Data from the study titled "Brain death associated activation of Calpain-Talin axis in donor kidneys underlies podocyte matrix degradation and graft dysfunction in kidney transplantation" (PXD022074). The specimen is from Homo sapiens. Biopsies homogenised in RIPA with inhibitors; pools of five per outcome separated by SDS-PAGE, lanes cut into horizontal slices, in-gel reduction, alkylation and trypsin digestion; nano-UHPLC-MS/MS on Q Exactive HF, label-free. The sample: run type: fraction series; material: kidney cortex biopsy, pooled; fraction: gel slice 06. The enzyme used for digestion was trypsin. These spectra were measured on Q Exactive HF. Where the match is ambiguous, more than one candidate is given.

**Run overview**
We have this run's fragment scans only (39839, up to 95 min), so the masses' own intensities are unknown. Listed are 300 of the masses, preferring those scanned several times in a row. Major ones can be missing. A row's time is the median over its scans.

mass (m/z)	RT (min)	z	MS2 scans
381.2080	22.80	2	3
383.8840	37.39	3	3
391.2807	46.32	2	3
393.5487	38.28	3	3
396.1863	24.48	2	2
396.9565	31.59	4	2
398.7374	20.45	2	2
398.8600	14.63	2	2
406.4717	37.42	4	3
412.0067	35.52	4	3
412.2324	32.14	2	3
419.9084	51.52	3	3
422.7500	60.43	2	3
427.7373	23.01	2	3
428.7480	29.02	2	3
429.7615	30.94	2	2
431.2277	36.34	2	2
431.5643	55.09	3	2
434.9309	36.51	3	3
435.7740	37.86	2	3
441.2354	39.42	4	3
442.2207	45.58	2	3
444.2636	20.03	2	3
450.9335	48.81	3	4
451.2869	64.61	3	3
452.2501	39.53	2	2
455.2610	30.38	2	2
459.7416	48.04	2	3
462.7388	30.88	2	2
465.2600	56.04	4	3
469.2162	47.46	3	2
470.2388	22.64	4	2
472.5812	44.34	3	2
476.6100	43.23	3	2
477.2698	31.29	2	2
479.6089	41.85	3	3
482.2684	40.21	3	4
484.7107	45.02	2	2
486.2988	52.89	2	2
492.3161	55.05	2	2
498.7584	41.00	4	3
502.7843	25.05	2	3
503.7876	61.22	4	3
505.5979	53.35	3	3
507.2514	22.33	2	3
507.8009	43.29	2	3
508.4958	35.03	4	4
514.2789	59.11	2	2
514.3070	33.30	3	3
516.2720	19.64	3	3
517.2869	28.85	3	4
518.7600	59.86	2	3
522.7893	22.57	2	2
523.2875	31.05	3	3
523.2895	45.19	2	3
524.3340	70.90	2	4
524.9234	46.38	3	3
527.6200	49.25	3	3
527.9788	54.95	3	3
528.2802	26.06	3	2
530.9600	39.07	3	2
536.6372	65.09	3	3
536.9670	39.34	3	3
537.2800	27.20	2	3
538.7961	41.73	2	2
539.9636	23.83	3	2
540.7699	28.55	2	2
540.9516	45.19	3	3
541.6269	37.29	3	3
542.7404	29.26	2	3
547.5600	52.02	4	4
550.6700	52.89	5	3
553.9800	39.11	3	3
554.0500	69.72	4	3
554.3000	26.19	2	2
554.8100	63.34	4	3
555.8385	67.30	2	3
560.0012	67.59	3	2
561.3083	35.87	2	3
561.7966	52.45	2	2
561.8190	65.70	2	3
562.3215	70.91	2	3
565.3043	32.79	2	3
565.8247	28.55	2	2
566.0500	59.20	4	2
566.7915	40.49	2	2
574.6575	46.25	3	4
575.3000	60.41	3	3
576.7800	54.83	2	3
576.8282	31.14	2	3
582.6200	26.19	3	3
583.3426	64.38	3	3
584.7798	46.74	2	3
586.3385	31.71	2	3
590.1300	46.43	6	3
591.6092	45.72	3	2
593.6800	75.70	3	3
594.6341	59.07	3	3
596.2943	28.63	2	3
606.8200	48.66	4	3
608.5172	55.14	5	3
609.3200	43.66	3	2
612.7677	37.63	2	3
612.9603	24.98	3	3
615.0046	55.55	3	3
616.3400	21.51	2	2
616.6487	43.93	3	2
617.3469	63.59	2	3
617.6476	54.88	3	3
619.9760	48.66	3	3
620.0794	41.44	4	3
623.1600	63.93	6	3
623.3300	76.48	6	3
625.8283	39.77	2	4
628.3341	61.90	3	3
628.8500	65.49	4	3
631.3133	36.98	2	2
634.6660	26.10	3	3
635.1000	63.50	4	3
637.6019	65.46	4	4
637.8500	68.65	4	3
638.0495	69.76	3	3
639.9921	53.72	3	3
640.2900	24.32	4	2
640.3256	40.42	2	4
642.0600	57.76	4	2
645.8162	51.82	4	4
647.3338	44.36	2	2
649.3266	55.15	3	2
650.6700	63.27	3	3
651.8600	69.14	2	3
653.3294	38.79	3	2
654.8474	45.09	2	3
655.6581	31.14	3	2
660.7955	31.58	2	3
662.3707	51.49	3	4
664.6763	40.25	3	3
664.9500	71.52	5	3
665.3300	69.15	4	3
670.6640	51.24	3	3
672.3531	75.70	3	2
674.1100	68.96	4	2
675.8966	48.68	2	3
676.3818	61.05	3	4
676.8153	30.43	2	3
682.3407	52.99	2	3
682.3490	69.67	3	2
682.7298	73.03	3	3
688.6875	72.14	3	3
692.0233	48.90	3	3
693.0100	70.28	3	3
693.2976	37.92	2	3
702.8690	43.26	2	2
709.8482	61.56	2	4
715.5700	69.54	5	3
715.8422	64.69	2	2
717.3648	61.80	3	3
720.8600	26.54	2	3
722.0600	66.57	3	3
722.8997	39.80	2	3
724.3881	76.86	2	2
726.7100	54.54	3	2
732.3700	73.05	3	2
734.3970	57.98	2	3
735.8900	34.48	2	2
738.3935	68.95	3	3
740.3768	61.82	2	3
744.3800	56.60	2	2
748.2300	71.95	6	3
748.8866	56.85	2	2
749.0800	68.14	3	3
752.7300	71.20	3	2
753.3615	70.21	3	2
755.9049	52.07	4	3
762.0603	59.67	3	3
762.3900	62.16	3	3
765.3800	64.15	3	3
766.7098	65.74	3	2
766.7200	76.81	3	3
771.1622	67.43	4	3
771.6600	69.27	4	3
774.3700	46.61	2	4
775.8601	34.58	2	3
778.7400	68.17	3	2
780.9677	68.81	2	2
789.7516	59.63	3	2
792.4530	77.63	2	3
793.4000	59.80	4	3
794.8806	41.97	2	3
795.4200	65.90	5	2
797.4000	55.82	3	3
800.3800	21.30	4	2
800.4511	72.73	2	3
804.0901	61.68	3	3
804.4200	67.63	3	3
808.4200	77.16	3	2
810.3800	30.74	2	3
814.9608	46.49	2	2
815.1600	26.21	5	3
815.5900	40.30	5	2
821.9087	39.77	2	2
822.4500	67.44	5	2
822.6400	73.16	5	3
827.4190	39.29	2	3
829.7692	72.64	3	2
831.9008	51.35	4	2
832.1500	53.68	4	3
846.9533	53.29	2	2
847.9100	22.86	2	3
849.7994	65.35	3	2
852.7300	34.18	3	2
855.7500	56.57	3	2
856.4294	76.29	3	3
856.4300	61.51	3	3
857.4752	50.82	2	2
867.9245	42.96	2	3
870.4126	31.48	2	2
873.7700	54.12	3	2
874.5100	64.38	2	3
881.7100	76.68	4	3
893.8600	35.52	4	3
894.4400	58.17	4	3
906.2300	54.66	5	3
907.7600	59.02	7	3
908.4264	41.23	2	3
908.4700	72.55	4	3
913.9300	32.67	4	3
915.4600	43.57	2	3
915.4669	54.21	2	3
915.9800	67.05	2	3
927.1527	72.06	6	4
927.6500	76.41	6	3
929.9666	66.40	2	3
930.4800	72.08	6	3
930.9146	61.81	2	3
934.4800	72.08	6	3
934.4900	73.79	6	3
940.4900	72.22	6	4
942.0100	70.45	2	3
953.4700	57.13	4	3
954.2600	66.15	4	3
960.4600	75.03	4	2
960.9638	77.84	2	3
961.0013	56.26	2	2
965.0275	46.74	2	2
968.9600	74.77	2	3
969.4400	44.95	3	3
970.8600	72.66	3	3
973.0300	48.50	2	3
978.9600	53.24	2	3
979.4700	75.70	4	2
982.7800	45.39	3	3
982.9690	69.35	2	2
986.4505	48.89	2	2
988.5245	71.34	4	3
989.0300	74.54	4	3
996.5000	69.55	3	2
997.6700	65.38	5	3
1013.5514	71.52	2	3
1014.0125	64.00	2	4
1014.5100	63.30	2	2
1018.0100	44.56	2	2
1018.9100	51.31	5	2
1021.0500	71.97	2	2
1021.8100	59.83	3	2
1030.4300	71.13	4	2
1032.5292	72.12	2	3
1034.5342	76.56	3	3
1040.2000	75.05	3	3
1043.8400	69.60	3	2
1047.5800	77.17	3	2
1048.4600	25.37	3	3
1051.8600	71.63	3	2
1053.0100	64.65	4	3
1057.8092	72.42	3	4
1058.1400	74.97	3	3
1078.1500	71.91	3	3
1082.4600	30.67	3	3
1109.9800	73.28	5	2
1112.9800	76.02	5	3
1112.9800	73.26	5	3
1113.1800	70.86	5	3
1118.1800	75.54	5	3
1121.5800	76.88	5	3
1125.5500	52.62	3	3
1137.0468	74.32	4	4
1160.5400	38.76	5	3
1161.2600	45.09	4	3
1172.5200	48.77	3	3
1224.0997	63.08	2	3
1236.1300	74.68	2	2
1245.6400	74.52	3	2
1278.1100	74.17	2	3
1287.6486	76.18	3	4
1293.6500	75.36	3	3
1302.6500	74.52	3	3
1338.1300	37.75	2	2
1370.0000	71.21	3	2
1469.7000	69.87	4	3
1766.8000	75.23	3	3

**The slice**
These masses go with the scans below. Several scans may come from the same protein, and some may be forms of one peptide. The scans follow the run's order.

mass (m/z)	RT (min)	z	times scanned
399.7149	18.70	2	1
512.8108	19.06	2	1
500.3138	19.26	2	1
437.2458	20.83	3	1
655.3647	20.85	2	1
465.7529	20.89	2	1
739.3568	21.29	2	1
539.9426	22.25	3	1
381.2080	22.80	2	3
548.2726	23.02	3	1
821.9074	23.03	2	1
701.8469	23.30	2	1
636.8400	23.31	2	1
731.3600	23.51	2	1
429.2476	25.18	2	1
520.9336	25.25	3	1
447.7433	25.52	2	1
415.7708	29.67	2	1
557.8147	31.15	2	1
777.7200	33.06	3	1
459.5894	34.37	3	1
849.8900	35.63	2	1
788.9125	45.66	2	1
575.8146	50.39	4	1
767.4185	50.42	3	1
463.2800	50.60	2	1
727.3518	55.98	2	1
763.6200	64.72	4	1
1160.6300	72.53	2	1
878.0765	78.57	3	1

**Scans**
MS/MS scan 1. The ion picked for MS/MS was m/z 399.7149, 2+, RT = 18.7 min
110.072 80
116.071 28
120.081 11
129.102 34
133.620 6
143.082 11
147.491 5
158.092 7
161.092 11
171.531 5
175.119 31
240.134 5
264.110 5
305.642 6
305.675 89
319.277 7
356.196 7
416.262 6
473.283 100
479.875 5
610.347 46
Ions assigned: 473.283 (y4), 305.675 (y5^2), 110.072 (immonium H), 610.347 (y5), 175.119 (y1), 161.092 (a2), 356.196 (y6^2), 158.092 (y1-NH3), 416.262 (y3)
Best hit: STHGQLR
Conf.: high
Source protein: Deubiquitinating protein VCPIP1 (VCPIP1, Q96JH7)

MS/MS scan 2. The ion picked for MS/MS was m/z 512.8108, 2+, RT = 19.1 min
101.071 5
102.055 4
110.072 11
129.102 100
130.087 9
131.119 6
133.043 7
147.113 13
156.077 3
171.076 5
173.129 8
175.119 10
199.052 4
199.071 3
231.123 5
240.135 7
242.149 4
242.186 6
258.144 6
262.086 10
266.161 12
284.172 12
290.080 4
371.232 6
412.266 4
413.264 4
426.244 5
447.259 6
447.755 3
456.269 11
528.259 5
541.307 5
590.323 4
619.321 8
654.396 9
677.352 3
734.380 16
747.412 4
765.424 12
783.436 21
Ions assigned: 129.102 (y1-H2O), 783.436 (y6), 147.113 (y1), 266.161 (y2-H2O), 765.424 (y6-H2O), 284.172 (y2), 456.269 (y7^2), 110.072 (immonium H), 654.396 (y5), 130.087 (y1-NH3), 242.186 (b2), 371.232 (b3), 447.259 (y7-H2O^2), 541.307 (y4), 102.055 (immonium E), 412.266 (y3), 447.755 (y7-NH3^2)
Best hit: LKELEKHK
Conf.: high
Source protein: Dynactin subunit 1 (DCTN1, Q14203)

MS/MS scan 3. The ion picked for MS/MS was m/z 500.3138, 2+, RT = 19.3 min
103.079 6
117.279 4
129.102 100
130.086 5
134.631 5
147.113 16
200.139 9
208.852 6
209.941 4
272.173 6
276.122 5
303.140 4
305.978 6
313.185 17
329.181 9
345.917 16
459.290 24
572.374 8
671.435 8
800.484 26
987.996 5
Ions assigned: 129.102 (y1-H2O), 800.484 (y7), 459.290 (y4), 313.185 (internal PSK), 147.113 (y1), 200.139 (b2), 329.181 (b3), 671.435 (y6), 572.374 (y5), 130.086 (y1-NH3)
Best hit: AKEVLPSKK
Conf.: high
Source protein: FH1/FH2 domain-containing protein 1 (FHOD1, Q9Y613)

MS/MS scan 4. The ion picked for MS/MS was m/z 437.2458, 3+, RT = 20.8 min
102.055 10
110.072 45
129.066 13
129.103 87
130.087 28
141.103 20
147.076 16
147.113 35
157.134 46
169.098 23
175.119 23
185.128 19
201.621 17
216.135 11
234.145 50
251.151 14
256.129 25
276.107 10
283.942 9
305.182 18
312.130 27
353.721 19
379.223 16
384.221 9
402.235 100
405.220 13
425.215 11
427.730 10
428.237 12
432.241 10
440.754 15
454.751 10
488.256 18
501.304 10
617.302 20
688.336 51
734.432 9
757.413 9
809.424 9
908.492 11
Ions assigned: 402.235 (y4), 129.103 (y1-H2O), 234.145 (y2), 110.072 (immonium H), 147.113 (y1), 130.087 (y1-NH3), 312.130 (b3), 256.129 (internal PAS), 169.098 (internal PA), 141.103 (internal PA-CO), 305.182 (y3), 201.621 (y4^2), 147.076 (a2), 379.223 (y11^3), 251.151 (internal HL), 405.220 (b8^2), 425.215 (b4), 908.492 (b9), 216.135 (y2-H2O), 454.751 (b9^2), 501.304 (y5), 809.424 (b8), 384.221 (y4-H2O)
Best hit: SSHLKGQAVPASK
Conf.: high
Source protein: Synaptopodin (SYNPO, Q8N3V7)

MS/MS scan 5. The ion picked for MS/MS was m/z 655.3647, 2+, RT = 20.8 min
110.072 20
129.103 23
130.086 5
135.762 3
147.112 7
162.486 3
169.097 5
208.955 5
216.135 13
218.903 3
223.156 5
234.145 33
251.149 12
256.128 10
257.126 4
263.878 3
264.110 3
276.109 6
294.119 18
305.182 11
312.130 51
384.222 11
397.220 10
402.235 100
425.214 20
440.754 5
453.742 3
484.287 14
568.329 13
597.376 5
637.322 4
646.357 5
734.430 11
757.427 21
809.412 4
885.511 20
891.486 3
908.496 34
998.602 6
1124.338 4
The same neutral mass as scan 4, in a different charge state and at about the same time. The peaks in common include scan 4's b3, b4, b9, y1, y2, y3 and y4.
Ions assigned: 402.235 (y4), 312.130 (b3), 908.496 (b9), 234.145 (y2), 129.103 (y1-H2O), 757.427 (y8), 885.511 (y9), 110.072 (immonium H), 425.214 (b4), 294.119 (b3-H2O), 216.135 (y2-H2O), 568.329 (y11^2), 251.149 (internal HL), 384.222 (y4-H2O), 305.182 (y3), 256.128 (internal PAS), 397.220 (a4), 147.112 (y1), 998.602 (y10), 223.156 (internal HL-CO), 130.086 (y1-NH3), 169.097 (internal PA), 646.357 (precursor-H2O^2), 257.126 (internal GQA)
Best hit: SSHLKGQAVPASK
Conf.: high
Source protein: Synaptopodin (SYNPO, Q8N3V7)

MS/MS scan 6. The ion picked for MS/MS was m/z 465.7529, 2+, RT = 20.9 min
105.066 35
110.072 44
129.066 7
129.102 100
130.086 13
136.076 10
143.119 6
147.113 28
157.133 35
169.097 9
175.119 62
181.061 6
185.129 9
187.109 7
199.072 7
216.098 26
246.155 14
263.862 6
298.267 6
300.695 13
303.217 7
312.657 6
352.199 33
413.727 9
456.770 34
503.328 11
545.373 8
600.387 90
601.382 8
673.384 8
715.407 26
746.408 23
Ions assigned: 600.387 (y5), 175.119 (y1), 715.407 (y6), 216.098 (b2), 300.695 (y5^2), 503.328 (y4), 413.727 (y7-NH3^2), 199.072 (b2-NH3), 303.217 (y2)
Best hit: SQDPSLKR
Conf.: high
Source protein: Apoptosis-stimulating of p53 protein 2 (TP53BP2, Q13625)

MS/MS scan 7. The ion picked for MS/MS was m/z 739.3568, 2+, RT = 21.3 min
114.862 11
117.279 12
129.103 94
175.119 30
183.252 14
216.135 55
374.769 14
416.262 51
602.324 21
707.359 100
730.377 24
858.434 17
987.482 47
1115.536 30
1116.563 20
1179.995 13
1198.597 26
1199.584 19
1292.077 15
Ions assigned: 707.359 (precursor-CH4SO^2), 216.135 (b2), 416.262 (y3), 987.482 (y8), 1115.536 (y9), 175.119 (y1), 730.377 (y6), 602.324 (y5), 858.434 (y7)
Best hit: SKM(+15.99)QEQQADLQR
Conf.: high
Source protein: Dynactin subunit 1 (DCTN1, Q14203)

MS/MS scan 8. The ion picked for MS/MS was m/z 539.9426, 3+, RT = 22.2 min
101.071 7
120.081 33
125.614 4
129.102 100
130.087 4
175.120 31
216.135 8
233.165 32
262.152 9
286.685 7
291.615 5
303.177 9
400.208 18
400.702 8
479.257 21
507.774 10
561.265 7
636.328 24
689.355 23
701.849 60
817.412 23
Ions assigned: 701.849 (y11^2), 175.120 (y1), 636.328 (y10^2), 507.774 (y8^2), 216.135 (b2), 286.685 (y4^2), 101.071 (immonium Q)
Best hit: SKMQEQQADLQRR
Conf.: fairly high
Source protein: Dynactin subunit 1 (DCTN1, Q14203)

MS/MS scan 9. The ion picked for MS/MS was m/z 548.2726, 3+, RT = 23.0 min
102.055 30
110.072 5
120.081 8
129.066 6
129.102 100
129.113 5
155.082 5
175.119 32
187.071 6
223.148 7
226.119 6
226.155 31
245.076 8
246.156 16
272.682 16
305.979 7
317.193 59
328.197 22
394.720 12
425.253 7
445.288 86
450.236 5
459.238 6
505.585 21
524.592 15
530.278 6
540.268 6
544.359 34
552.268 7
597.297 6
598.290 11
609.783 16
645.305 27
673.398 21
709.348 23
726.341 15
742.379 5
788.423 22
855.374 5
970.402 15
Ions assigned: 445.288 (y4), 317.193 (y3), 544.359 (y5), 175.119 (y1), 226.155 (internal PK), 102.055 (immonium E), 645.305 (y12^2), 709.348 (y13^2), 788.423 (y7), 328.197 (y6-H2O^2), 505.585 (y14^3), 673.398 (y6), 609.783 (y11^2), 272.682 (y5^2), 246.156 (y2), 726.341 (b8), 524.592 (y15^3), 970.402 (b10), 394.720 (y7^2), 245.076 (internal ED), 552.268 (y10^2), 425.253 (b5), 223.148 (y4^2), 226.119 (b3), 187.071 (internal AD), 597.297 (b7), 540.268 (b6), 459.238 (y8^2), 129.066 (b2), 155.082 (internal GP), 450.236 (y8-H2O^2), 855.374 (b9), 129.113 (immonium R)
Best hit: AGPKADGEEDEVKAAR
Conf.: high
Source protein: Spliceosome associated factor 3, U4/U6 recycling protein (SART3, Q15020)

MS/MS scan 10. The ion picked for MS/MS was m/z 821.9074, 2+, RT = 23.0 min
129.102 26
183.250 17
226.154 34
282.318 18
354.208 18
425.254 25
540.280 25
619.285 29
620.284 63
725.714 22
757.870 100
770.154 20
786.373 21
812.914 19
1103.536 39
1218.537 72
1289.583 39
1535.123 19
Ions assigned: 757.870 (y14^2), 1218.537 (y11), 1289.583 (y12), 1103.536 (y10), 226.154 (internal PK), 425.254 (b5), 540.280 (b6), 786.373 (y15^2), 812.914 (precursor-H2O^2), 354.208 (b4)
Best hit: AGPKADGEEDEVKAAR
Conf.: fairly high
Source protein: Spliceosome associated factor 3, U4/U6 recycling protein (SART3, Q15020)

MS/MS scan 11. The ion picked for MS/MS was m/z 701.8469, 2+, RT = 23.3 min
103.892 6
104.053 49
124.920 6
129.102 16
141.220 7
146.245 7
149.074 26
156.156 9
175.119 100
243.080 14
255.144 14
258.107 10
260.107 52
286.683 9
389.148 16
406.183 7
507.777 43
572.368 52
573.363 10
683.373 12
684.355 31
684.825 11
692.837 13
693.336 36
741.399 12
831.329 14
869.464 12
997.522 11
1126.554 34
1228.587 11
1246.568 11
Ions assigned: 175.119 (y1), 260.107 (b2), 572.368 (y4), 104.053 (immonium M), 507.777 (y8^2), 693.336 (precursor-NH3^2), 1126.554 (y9-NH3), 389.148 (b3), 831.329 (b7), 243.080 (b2-NH3), 692.837 (precursor-H2O^2), 741.399 (y6-NH3), 869.464 (y7-NH3), 1228.587 (b10), 997.522 (y8-NH3), 258.107 (internal QE)
Best hit: MQEQQADLQRR
Conf.: fairly high
Source protein: Dynactin subunit 1 (DCTN1, Q14203)

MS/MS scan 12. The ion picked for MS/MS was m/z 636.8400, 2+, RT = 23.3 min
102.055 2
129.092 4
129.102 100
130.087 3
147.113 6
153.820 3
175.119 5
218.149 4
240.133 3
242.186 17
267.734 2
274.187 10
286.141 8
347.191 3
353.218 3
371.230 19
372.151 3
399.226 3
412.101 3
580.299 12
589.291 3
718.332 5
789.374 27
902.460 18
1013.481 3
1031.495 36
Ions assigned: 129.102 (y1-H2O), 1031.495 (y9), 789.374 (y7), 371.230 (b3), 902.460 (y8), 242.186 (b2), 580.299 (y10^2), 286.141 (y5-H2O^2), 147.113 (y1), 718.332 (y6), 218.149 (y2), 1013.481 (y9-H2O), 589.291 (y5), 353.218 (b3-H2O), 130.087 (y1-NH3), 372.151 (internal ENQ), 347.191 (y3), 102.055 (immonium E)
Best hit: LKEIAENQEAK
Conf.: fairly high
Source protein: Apoptosis-stimulating of p53 protein 2 (TP53BP2, Q13625)

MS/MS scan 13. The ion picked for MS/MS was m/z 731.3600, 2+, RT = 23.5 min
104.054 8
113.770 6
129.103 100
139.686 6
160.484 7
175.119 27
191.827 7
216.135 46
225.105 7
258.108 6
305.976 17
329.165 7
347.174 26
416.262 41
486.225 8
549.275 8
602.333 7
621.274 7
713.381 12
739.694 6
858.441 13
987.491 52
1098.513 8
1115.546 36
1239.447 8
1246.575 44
Compared with scan 7, the neutral mass is about 15.99 Da lighter. The peaks in common include that scan's b2, y1, y3, y5, y7, y8 and y9.
Ions assigned: 987.491 (y8), 216.135 (b2), 1246.575 (y10), 416.262 (y3), 1115.546 (y9), 175.119 (y1), 347.174 (b3), 858.441 (y7), 1098.513 (y9-NH3), 104.054 (immonium M), 549.275 (y9-H2O^2), 329.165 (b3-H2O), 602.333 (y5), 258.108 (internal QE)
Best hit: SKMQEQQADLQR
Conf.: high
Source protein: Dynactin subunit 1 (DCTN1, Q14203)

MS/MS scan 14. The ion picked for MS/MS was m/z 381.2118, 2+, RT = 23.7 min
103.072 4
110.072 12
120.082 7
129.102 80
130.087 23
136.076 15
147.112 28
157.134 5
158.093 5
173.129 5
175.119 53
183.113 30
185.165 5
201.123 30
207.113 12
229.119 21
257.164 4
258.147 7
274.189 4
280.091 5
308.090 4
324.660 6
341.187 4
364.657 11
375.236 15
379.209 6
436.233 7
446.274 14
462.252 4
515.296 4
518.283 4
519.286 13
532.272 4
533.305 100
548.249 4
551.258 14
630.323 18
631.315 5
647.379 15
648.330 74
Ions assigned: 533.305 (y5), 648.330 (y6), 175.119 (y1), 201.123 (a2), 229.119 (b2), 630.323 (y6-H2O), 375.236 (y3), 446.274 (y4), 158.093 (y1-NH3), 257.164 (y2-NH3), 515.296 (y5-H2O), 274.189 (y2)
Best hit: LDSATVR
Conf.: high
Source protein: Liprin-alpha-1 (PPFIA1, Q13136)

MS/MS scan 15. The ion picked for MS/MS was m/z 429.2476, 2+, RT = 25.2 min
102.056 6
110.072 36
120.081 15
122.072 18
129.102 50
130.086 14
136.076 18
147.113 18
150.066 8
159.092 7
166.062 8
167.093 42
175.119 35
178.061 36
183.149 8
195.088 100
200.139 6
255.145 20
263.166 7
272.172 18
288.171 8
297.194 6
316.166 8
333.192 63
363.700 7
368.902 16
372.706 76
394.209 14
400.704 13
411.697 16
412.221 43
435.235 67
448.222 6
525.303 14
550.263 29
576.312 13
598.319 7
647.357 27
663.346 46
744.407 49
Ions assigned: 372.706 (y6^2), 333.192 (y2), 129.102 (y1-H2O), 744.407 (y6), 412.221 (internal PAKD), 647.357 (y5), 147.113 (y1), 130.086 (y1-NH3), 525.303 (b5), 576.312 (y4), 183.149 (a2), 316.166 (y2-NH3), 159.092 (immonium W), 363.700 (y6-H2O^2), 297.194 (internal PAK), 448.222 (y3)
Best hit: LPAKDWK
Conf.: high
Source protein: Enhancer of mRNA-decapping protein 4 (EDC4, Q6P2E9)

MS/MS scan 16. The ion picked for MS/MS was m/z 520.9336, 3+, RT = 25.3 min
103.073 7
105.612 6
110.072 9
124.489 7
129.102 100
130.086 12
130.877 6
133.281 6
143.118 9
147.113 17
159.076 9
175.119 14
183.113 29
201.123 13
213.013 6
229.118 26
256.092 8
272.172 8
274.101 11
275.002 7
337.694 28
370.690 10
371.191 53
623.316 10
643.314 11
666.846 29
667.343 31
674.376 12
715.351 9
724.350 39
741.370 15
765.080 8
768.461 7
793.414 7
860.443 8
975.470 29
Ions assigned: 129.102 (y1-H2O), 724.350 (y13^2), 667.343 (y12^2 iso1), 975.470 (y8), 666.846 (y12^2), 337.694 (y5^2), 229.118 (b2), 147.113 (y1), 201.123 (a2), 674.376 (y5), 130.086 (y1-NH3), 643.314 (b12^2), 274.101 (internal DSA), 623.316 (y11^2), 715.351 (y13-H2O^2), 256.092 (internal DSA-H2O), 860.443 (y7)
Best hit: LDSAAKDADERIEK
Conf.: high
Source protein: Dynactin subunit 1 (DCTN1, Q14203)

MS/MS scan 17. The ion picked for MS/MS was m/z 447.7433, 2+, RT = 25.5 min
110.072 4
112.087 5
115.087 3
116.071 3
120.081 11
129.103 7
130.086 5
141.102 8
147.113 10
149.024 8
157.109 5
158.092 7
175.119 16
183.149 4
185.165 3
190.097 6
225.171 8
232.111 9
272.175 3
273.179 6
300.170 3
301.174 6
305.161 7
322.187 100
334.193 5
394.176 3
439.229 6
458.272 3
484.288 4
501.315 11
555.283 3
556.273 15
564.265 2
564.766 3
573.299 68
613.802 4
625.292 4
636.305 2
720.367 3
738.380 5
Ions assigned: 322.187 (y2), 573.299 (b5), 175.119 (y1), 556.273 (b5-NH3), 120.081 (immonium F), 305.161 (y2-NH3), 158.092 (y1-NH3), 439.229 (precursor-NH3^2), 738.380 (y6), 157.109 (y1-H2O), 112.087 (immonium R-NH3), 625.292 (y5), 720.367 (b6), 458.272 (b4), 555.283 (b5-H2O)
Best hit: RITSDFR
Conf.: high
Source protein: Integrin beta-1 (ITGB1, P05556)

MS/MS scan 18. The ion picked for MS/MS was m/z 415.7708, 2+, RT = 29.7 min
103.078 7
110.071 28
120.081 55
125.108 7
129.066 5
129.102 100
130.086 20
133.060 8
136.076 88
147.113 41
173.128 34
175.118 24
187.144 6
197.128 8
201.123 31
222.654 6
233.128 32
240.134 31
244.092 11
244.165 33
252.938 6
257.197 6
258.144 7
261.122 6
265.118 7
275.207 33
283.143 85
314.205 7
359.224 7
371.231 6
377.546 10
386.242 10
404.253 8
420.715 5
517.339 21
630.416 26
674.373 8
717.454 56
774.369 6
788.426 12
Ions assigned: 129.102 (y1-H2O), 717.454 (y6), 147.113 (y1), 173.128 (a2), 275.207 (y2), 201.123 (b2), 630.416 (y5), 517.339 (y4), 130.086 (y1-NH3), 386.242 (y3-H2O), 404.253 (y3), 314.205 (b3), 359.224 (y6^2), 257.197 (y2-H2O), 371.231 (internal LEK)
Best hit: LSLLEKK
Conf.: high
Source protein: Dynactin subunit 1 (DCTN1, Q14203)

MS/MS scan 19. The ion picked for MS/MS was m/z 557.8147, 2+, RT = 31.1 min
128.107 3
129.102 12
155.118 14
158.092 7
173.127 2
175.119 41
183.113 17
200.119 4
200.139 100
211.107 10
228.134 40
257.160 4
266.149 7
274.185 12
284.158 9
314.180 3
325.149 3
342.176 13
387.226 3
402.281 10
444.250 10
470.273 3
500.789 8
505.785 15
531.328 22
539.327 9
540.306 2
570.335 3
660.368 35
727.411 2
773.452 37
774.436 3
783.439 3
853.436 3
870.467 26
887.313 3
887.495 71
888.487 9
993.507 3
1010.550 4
Ions assigned: 200.139 (a2), 887.495 (y7), 175.119 (y1), 228.134 (b2), 773.452 (y6), 660.368 (y5), 870.467 (y7-NH3), 531.328 (y4), 342.176 (b3), 274.185 (y2), 444.250 (y7^2), 211.107 (b2-NH3), 402.281 (y3), 500.789 (y8^2), 158.092 (y1-NH3), 257.160 (y2-NH3), 325.149 (b3-NH3), 387.226 (y6^2), 314.180 (a3)
Best hit: NLNLEEKVR
Conf.: high
Source protein: Dynactin subunit 1 (DCTN1, Q14203)

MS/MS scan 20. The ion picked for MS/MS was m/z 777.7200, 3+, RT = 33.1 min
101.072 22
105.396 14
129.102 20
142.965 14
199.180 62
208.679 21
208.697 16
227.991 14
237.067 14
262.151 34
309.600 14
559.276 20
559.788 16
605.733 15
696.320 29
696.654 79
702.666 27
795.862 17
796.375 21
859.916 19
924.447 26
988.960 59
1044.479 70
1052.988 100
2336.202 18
Ions assigned: 1052.988 (y17^2), 1044.479 (y17-NH3^2), 199.180 (a2), 988.960 (y16^2), 262.151 (y2), 924.447 (y15^2), 101.072 (immonium Q), 559.276 (y9^2), 859.916 (y14^2), 795.862 (y13^2)
Best hit: LIQEEKENTEQRAEEIESR
Conf.: fairly high
Source protein: Liprin-alpha-1 (PPFIA1, Q13136)

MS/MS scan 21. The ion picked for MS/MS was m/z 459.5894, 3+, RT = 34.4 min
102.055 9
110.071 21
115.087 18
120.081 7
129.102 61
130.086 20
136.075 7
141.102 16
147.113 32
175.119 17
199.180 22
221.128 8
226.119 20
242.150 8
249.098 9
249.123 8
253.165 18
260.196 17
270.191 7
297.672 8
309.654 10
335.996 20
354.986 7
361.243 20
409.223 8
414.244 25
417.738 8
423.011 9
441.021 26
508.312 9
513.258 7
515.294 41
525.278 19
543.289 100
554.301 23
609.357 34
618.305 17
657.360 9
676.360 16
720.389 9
Ions assigned: 543.289 (b5), 129.102 (y1-H2O), 515.294 (a5), 609.357 (y5), 147.113 (y1), 414.244 (b4), 226.119 (internal PQ), 361.243 (y3), 130.086 (y1-NH3), 525.278 (b5-H2O), 253.165 (b2-NH3), 260.196 (y2), 720.389 (y6-NH3), 102.055 (immonium E), 508.312 (y4), 249.123 (internal TF), 417.738 (y7^2), 409.223 (y7-NH3^2), 221.128 (internal TF-CO), 270.191 (b2), 120.081 (immonium F)
Best hit: LRSGEPQTFTLK
Conf.: high
Source protein: Integrin beta-1 (ITGB1, P05556)

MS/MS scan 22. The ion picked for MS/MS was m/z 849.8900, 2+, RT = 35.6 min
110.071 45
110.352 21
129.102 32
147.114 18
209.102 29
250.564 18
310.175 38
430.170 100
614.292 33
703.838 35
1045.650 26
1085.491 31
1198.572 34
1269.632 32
Ions assigned: 430.170 (b3), 110.071 (immonium H), 310.175 (y2), 703.838 (y12^2), 1198.572 (y10), 614.292 (b5), 129.102 (y1-H2O), 1085.491 (y9), 209.102 (internal HA), 147.114 (y1)
Best hit: YEHALSQC(+57.02)SVDVYK
Conf.: fairly high
Source protein: Dynactin subunit 1 (DCTN1, Q14203)

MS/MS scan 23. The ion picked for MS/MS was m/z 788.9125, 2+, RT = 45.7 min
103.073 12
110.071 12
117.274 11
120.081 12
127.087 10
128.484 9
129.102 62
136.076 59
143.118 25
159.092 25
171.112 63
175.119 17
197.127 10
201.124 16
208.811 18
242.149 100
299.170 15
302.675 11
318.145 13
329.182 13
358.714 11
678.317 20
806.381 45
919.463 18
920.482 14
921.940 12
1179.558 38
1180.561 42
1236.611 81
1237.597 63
Ions assigned: 242.149 (b3), 1236.611 (y11), 171.112 (b2), 136.076 (immonium Y), 806.381 (y7), 143.118 (a2), 678.317 (y6), 919.463 (y8), 175.119 (y1), 299.170 (internal AAVG), 318.145 (internal GPY), 329.182 (internal IQS)
Best hit: VAAVGPYIQSSTMPR
Conf.: high
Source protein: Apoptosis-stimulating of p53 protein 2 (TP53BP2, Q13625)

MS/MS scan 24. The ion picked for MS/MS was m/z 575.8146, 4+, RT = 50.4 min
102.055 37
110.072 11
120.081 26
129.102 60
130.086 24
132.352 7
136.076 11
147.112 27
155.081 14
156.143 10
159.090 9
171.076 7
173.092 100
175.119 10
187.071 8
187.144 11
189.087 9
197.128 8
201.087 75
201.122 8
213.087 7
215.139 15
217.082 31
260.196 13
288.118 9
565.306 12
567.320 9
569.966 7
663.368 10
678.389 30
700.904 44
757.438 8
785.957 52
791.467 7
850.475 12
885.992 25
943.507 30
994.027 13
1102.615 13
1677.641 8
Ions assigned: 173.092 (a2), 201.087 (b2), 129.102 (y1-H2O), 785.957 (y14^2), 700.904 (y12^2), 102.055 (immonium E), 217.082 (internal TD), 943.507 (y17^2), 147.112 (y1), 885.992 (y16^2), 130.086 (y1-NH3), 215.139 (internal IT), 1102.615 (y9), 994.027 (y18^2), 260.196 (y2), 850.475 (y15^2), 187.144 (internal IT-CO), 189.087 (internal TD-CO), 288.118 (internal TDA), 567.320 (y15^3), 187.071 (internal DA), 201.122 (internal TV), 197.128 (internal IT-H2O), 757.438 (y13^2)
Best hit: AEITDAEGLGLKLEDRETVIK
Conf.: high
Source protein: Dynactin subunit 1 (DCTN1, Q14203)

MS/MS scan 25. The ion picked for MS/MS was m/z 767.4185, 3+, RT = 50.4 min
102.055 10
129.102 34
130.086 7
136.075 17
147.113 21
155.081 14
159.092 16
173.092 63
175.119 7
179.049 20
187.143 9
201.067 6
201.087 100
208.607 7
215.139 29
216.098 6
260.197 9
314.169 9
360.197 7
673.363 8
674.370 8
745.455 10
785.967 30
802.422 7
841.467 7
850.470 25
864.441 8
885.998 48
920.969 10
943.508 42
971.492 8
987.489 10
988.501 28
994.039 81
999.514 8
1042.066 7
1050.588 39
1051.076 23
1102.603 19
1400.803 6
The same neutral mass as scan 24, at another charge and at about the same time. Shared peaks include that scan's y1, y2, y9, y14^2, y15^2, y16^2, y17^2 and y18^2.
Ions assigned: 201.087 (b2), 994.039 (y18^2), 173.092 (a2), 885.998 (y16^2), 943.508 (y17^2), 1050.588 (y19^2), 129.102 (y1-H2O), 785.967 (y14^2), 215.139 (internal IT), 850.470 (y15^2), 147.113 (y1), 1102.603 (y9), 102.055 (immonium E), 920.969 (b17^2), 745.455 (y6), 187.143 (internal IT-CO), 260.197 (y2), 314.169 (b3), 971.492 (b18^2), 1042.066 (y19-NH3^2), 130.086 (y1-NH3), 841.467 (y15-H2O^2), 1400.803 (y12)
Best hit: AEITDAEGLGLKLEDRETVIK
Conf.: high
Source protein: Dynactin subunit 1 (DCTN1, Q14203)

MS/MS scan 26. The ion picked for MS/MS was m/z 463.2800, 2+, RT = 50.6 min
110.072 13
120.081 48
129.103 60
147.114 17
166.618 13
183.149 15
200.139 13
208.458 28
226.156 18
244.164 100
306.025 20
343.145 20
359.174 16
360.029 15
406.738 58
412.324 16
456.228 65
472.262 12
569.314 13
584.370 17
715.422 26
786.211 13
Ions assigned: 244.164 (y2), 456.228 (b4), 129.103 (y1-H2O), 406.738 (y7^2), 715.422 (y6), 343.145 (internal PMN), 226.156 (y2-H2O), 584.370 (y5), 147.114 (y1), 359.174 (internal MNL), 183.149 (a2), 569.314 (b5), 472.262 (internal MNLL)
Best hit: LPMNLLPK
Conf.: fairly high
Source protein: Deubiquitinating protein VCPIP1 (VCPIP1, Q96JH7)

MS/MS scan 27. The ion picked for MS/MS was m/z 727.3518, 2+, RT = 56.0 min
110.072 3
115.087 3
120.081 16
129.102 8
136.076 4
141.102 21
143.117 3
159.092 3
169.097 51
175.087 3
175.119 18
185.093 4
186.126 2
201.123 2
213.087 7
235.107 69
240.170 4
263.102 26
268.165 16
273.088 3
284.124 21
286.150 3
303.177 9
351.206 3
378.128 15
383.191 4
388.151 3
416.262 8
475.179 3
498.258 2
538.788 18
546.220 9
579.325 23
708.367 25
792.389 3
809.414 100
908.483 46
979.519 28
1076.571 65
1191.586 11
Ions assigned: 809.414 (y6), 235.107 (a2), 1076.571 (y9), 169.097 (internal PA), 908.483 (y7), 979.519 (y8), 263.102 (b2), 708.367 (y5), 579.325 (y4), 141.102 (internal PA-CO), 284.124 (internal DPA), 175.119 (y1), 538.788 (y9^2), 268.165 (internal PAV), 120.081 (immonium F), 378.128 (b3), 546.220 (b5), 303.177 (y2), 416.262 (y3), 213.087 (internal DP), 185.093 (internal DP-CO), 136.076 (immonium Y), 383.191 (internal DPAV), 286.150 (y2-NH3), 475.179 (b4), 792.389 (y6-NH3), 201.123 (internal VT), 498.258 (internal PAVTE)
Best hit: DFDPAVTEYIQR
Conf.: high
Source protein: Fructose-1,6-bisphosphatase 1 (FBP1, P09467)

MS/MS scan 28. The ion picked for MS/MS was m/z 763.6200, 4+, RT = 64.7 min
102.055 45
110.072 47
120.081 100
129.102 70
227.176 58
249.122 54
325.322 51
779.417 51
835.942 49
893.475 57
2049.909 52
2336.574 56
Ions assigned: 120.081 (immonium F), 893.475 (y15^2), 249.122 (a2), 2049.909 (b18), 779.417 (y13^2), 835.942 (y14^2), 102.055 (a1)
Best hit: EFEETMDALQADIDQLEAEKAELKQR at M+1
Conf.: low
Source protein: Dynactin subunit 1 (DCTN1, Q14203), if the peptide is right

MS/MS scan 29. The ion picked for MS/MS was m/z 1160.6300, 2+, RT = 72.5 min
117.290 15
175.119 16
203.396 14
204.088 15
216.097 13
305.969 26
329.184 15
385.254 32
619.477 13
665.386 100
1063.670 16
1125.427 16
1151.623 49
Ions assigned: 665.386 (y11^2), 1151.623 (precursor-NH3^2), 385.254 (y3), 175.119 (y1), 329.184 (b3), 216.097 (b2)
Best hit: NTIYAALQDFAQVTLREPLR at M+1
Conf.: fairly high
Source protein: Cytoplasmic FMR1-interacting protein 2 (CYFIP2, Q96F07)

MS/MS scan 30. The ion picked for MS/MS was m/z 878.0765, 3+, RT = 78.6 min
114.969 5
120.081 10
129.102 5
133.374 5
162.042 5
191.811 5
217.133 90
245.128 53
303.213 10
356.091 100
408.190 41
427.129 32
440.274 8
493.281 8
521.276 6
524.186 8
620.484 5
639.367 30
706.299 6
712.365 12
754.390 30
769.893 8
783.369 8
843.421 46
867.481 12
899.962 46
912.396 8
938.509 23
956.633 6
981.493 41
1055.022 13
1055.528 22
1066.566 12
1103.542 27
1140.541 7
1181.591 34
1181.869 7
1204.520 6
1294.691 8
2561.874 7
Ions assigned: 356.091 (b3), 217.133 (internal PF-CO), 245.128 (internal PF), 899.962 (y15^2), 843.421 (y14^2), 981.493 (y16^2), 408.190 (internal PFY), 1181.591 (y10), 427.129 (b4), 639.367 (y5), 754.390 (y6), 1103.542 (y18^2), 938.509 (y8), 1055.528 (y17^2 iso1), 1055.022 (y17^2), 712.365 (y12^2), 867.481 (y7), 1066.566 (y9), 303.213 (y2), 120.081 (immonium F), 440.274 (y3), 783.369 (internal PFYLFD), 524.186 (b5), 1294.691 (y11), 769.893 (y13^2), 521.276 (internal PFYL), 129.102 (y1-H2O)
Best hit: C(+39.99)DPAPFYLFDEIDQALDAQHRK
Conf.: medium
Source protein: Structural maintenance of chromosomes protein 3 (SMC3, Q9UQE7), if the peptide is right

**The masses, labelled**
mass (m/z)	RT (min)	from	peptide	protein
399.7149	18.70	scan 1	STHGQLR	VCPIP1
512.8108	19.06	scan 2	LKELEKHK	DCTN1
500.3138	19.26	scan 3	AKEVLPSKK	FHOD1
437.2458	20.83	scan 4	SSHLKGQAVPASK	SYNPO
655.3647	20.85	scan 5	SSHLKGQAVPASK	SYNPO
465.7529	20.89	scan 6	SQDPSLKR	TP53BP2
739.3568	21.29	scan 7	SKM(+15.99)QEQQADLQR	DCTN1
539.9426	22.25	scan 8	SKMQEQQADLQRR	DCTN1
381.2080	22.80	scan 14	LDSATVR	PPFIA1
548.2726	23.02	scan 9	AGPKADGEEDEVKAAR	SART3
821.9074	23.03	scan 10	AGPKADGEEDEVKAAR	SART3
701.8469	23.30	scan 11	MQEQQADLQRR	DCTN1
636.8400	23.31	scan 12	LKEIAENQEAK	TP53BP2
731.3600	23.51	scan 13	SKMQEQQADLQR	DCTN1
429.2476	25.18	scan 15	LPAKDWK	EDC4
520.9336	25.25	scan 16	LDSAAKDADERIEK	DCTN1
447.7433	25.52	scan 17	RITSDFR	ITGB1
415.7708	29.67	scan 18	LSLLEKK	DCTN1
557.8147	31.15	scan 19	NLNLEEKVR	DCTN1
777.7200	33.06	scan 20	LIQEEKENTEQRAEEIESR	PPFIA1
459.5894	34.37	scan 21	LRSGEPQTFTLK	ITGB1
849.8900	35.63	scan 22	YEHALSQC(+57.02)SVDVYK	DCTN1
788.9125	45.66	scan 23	VAAVGPYIQSSTMPR	TP53BP2
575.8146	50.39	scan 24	AEITDAEGLGLKLEDRETVIK	DCTN1
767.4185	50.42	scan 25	AEITDAEGLGLKLEDRETVIK	DCTN1
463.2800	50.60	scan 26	LPMNLLPK	VCPIP1
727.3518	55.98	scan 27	DFDPAVTEYIQR	FBP1
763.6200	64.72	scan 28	EFEETMDALQADIDQLEAEKAELKQR at M+1 (uncertain)	DCTN1, if the peptide is right
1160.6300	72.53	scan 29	NTIYAALQDFAQVTLREPLR at M+1	CYFIP2
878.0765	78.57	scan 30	C(+39.99)DPAPFYLFDEIDQALDAQHRK (uncertain)	SMC3, if the peptide is right

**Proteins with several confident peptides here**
- Scans 1 and 26: 2 peptides of Deubiquitinating protein VCPIP1 (VCPIP1, Q96JH7). These scans cover residues 369-376 and 497-503 of its 1222 residues.
- Scans 2, 7, 8, 11, 13, 16, 18, 19, 22, 24 and 25: 9 peptides of Dynactin subunit 1 (DCTN1, Q14203). These scans cover residues 245-252, 263-275, 447-455, 670-683, 933-953 and 973-993 of its 1278 residues. Scan 28 may belong here too.
- Scans 6, 12 and 23: 3 peptides of Apoptosis-stimulating of p53 protein 2 (TP53BP2, Q13625). These scans cover residues 96-103, 179-189 and 344-358 of its 1128 residues.
- Scans 14 and 20: 2 peptides of Liprin-alpha-1 (PPFIA1, Q13136). These scans cover residues 645-663 and 1192-1198 of its 1202 residues.
- Scans 17 and 21: 2 peptides of Integrin beta-1 (ITGB1, P05556). These scans cover residues 123-134 and 175-181 of its 798 residues.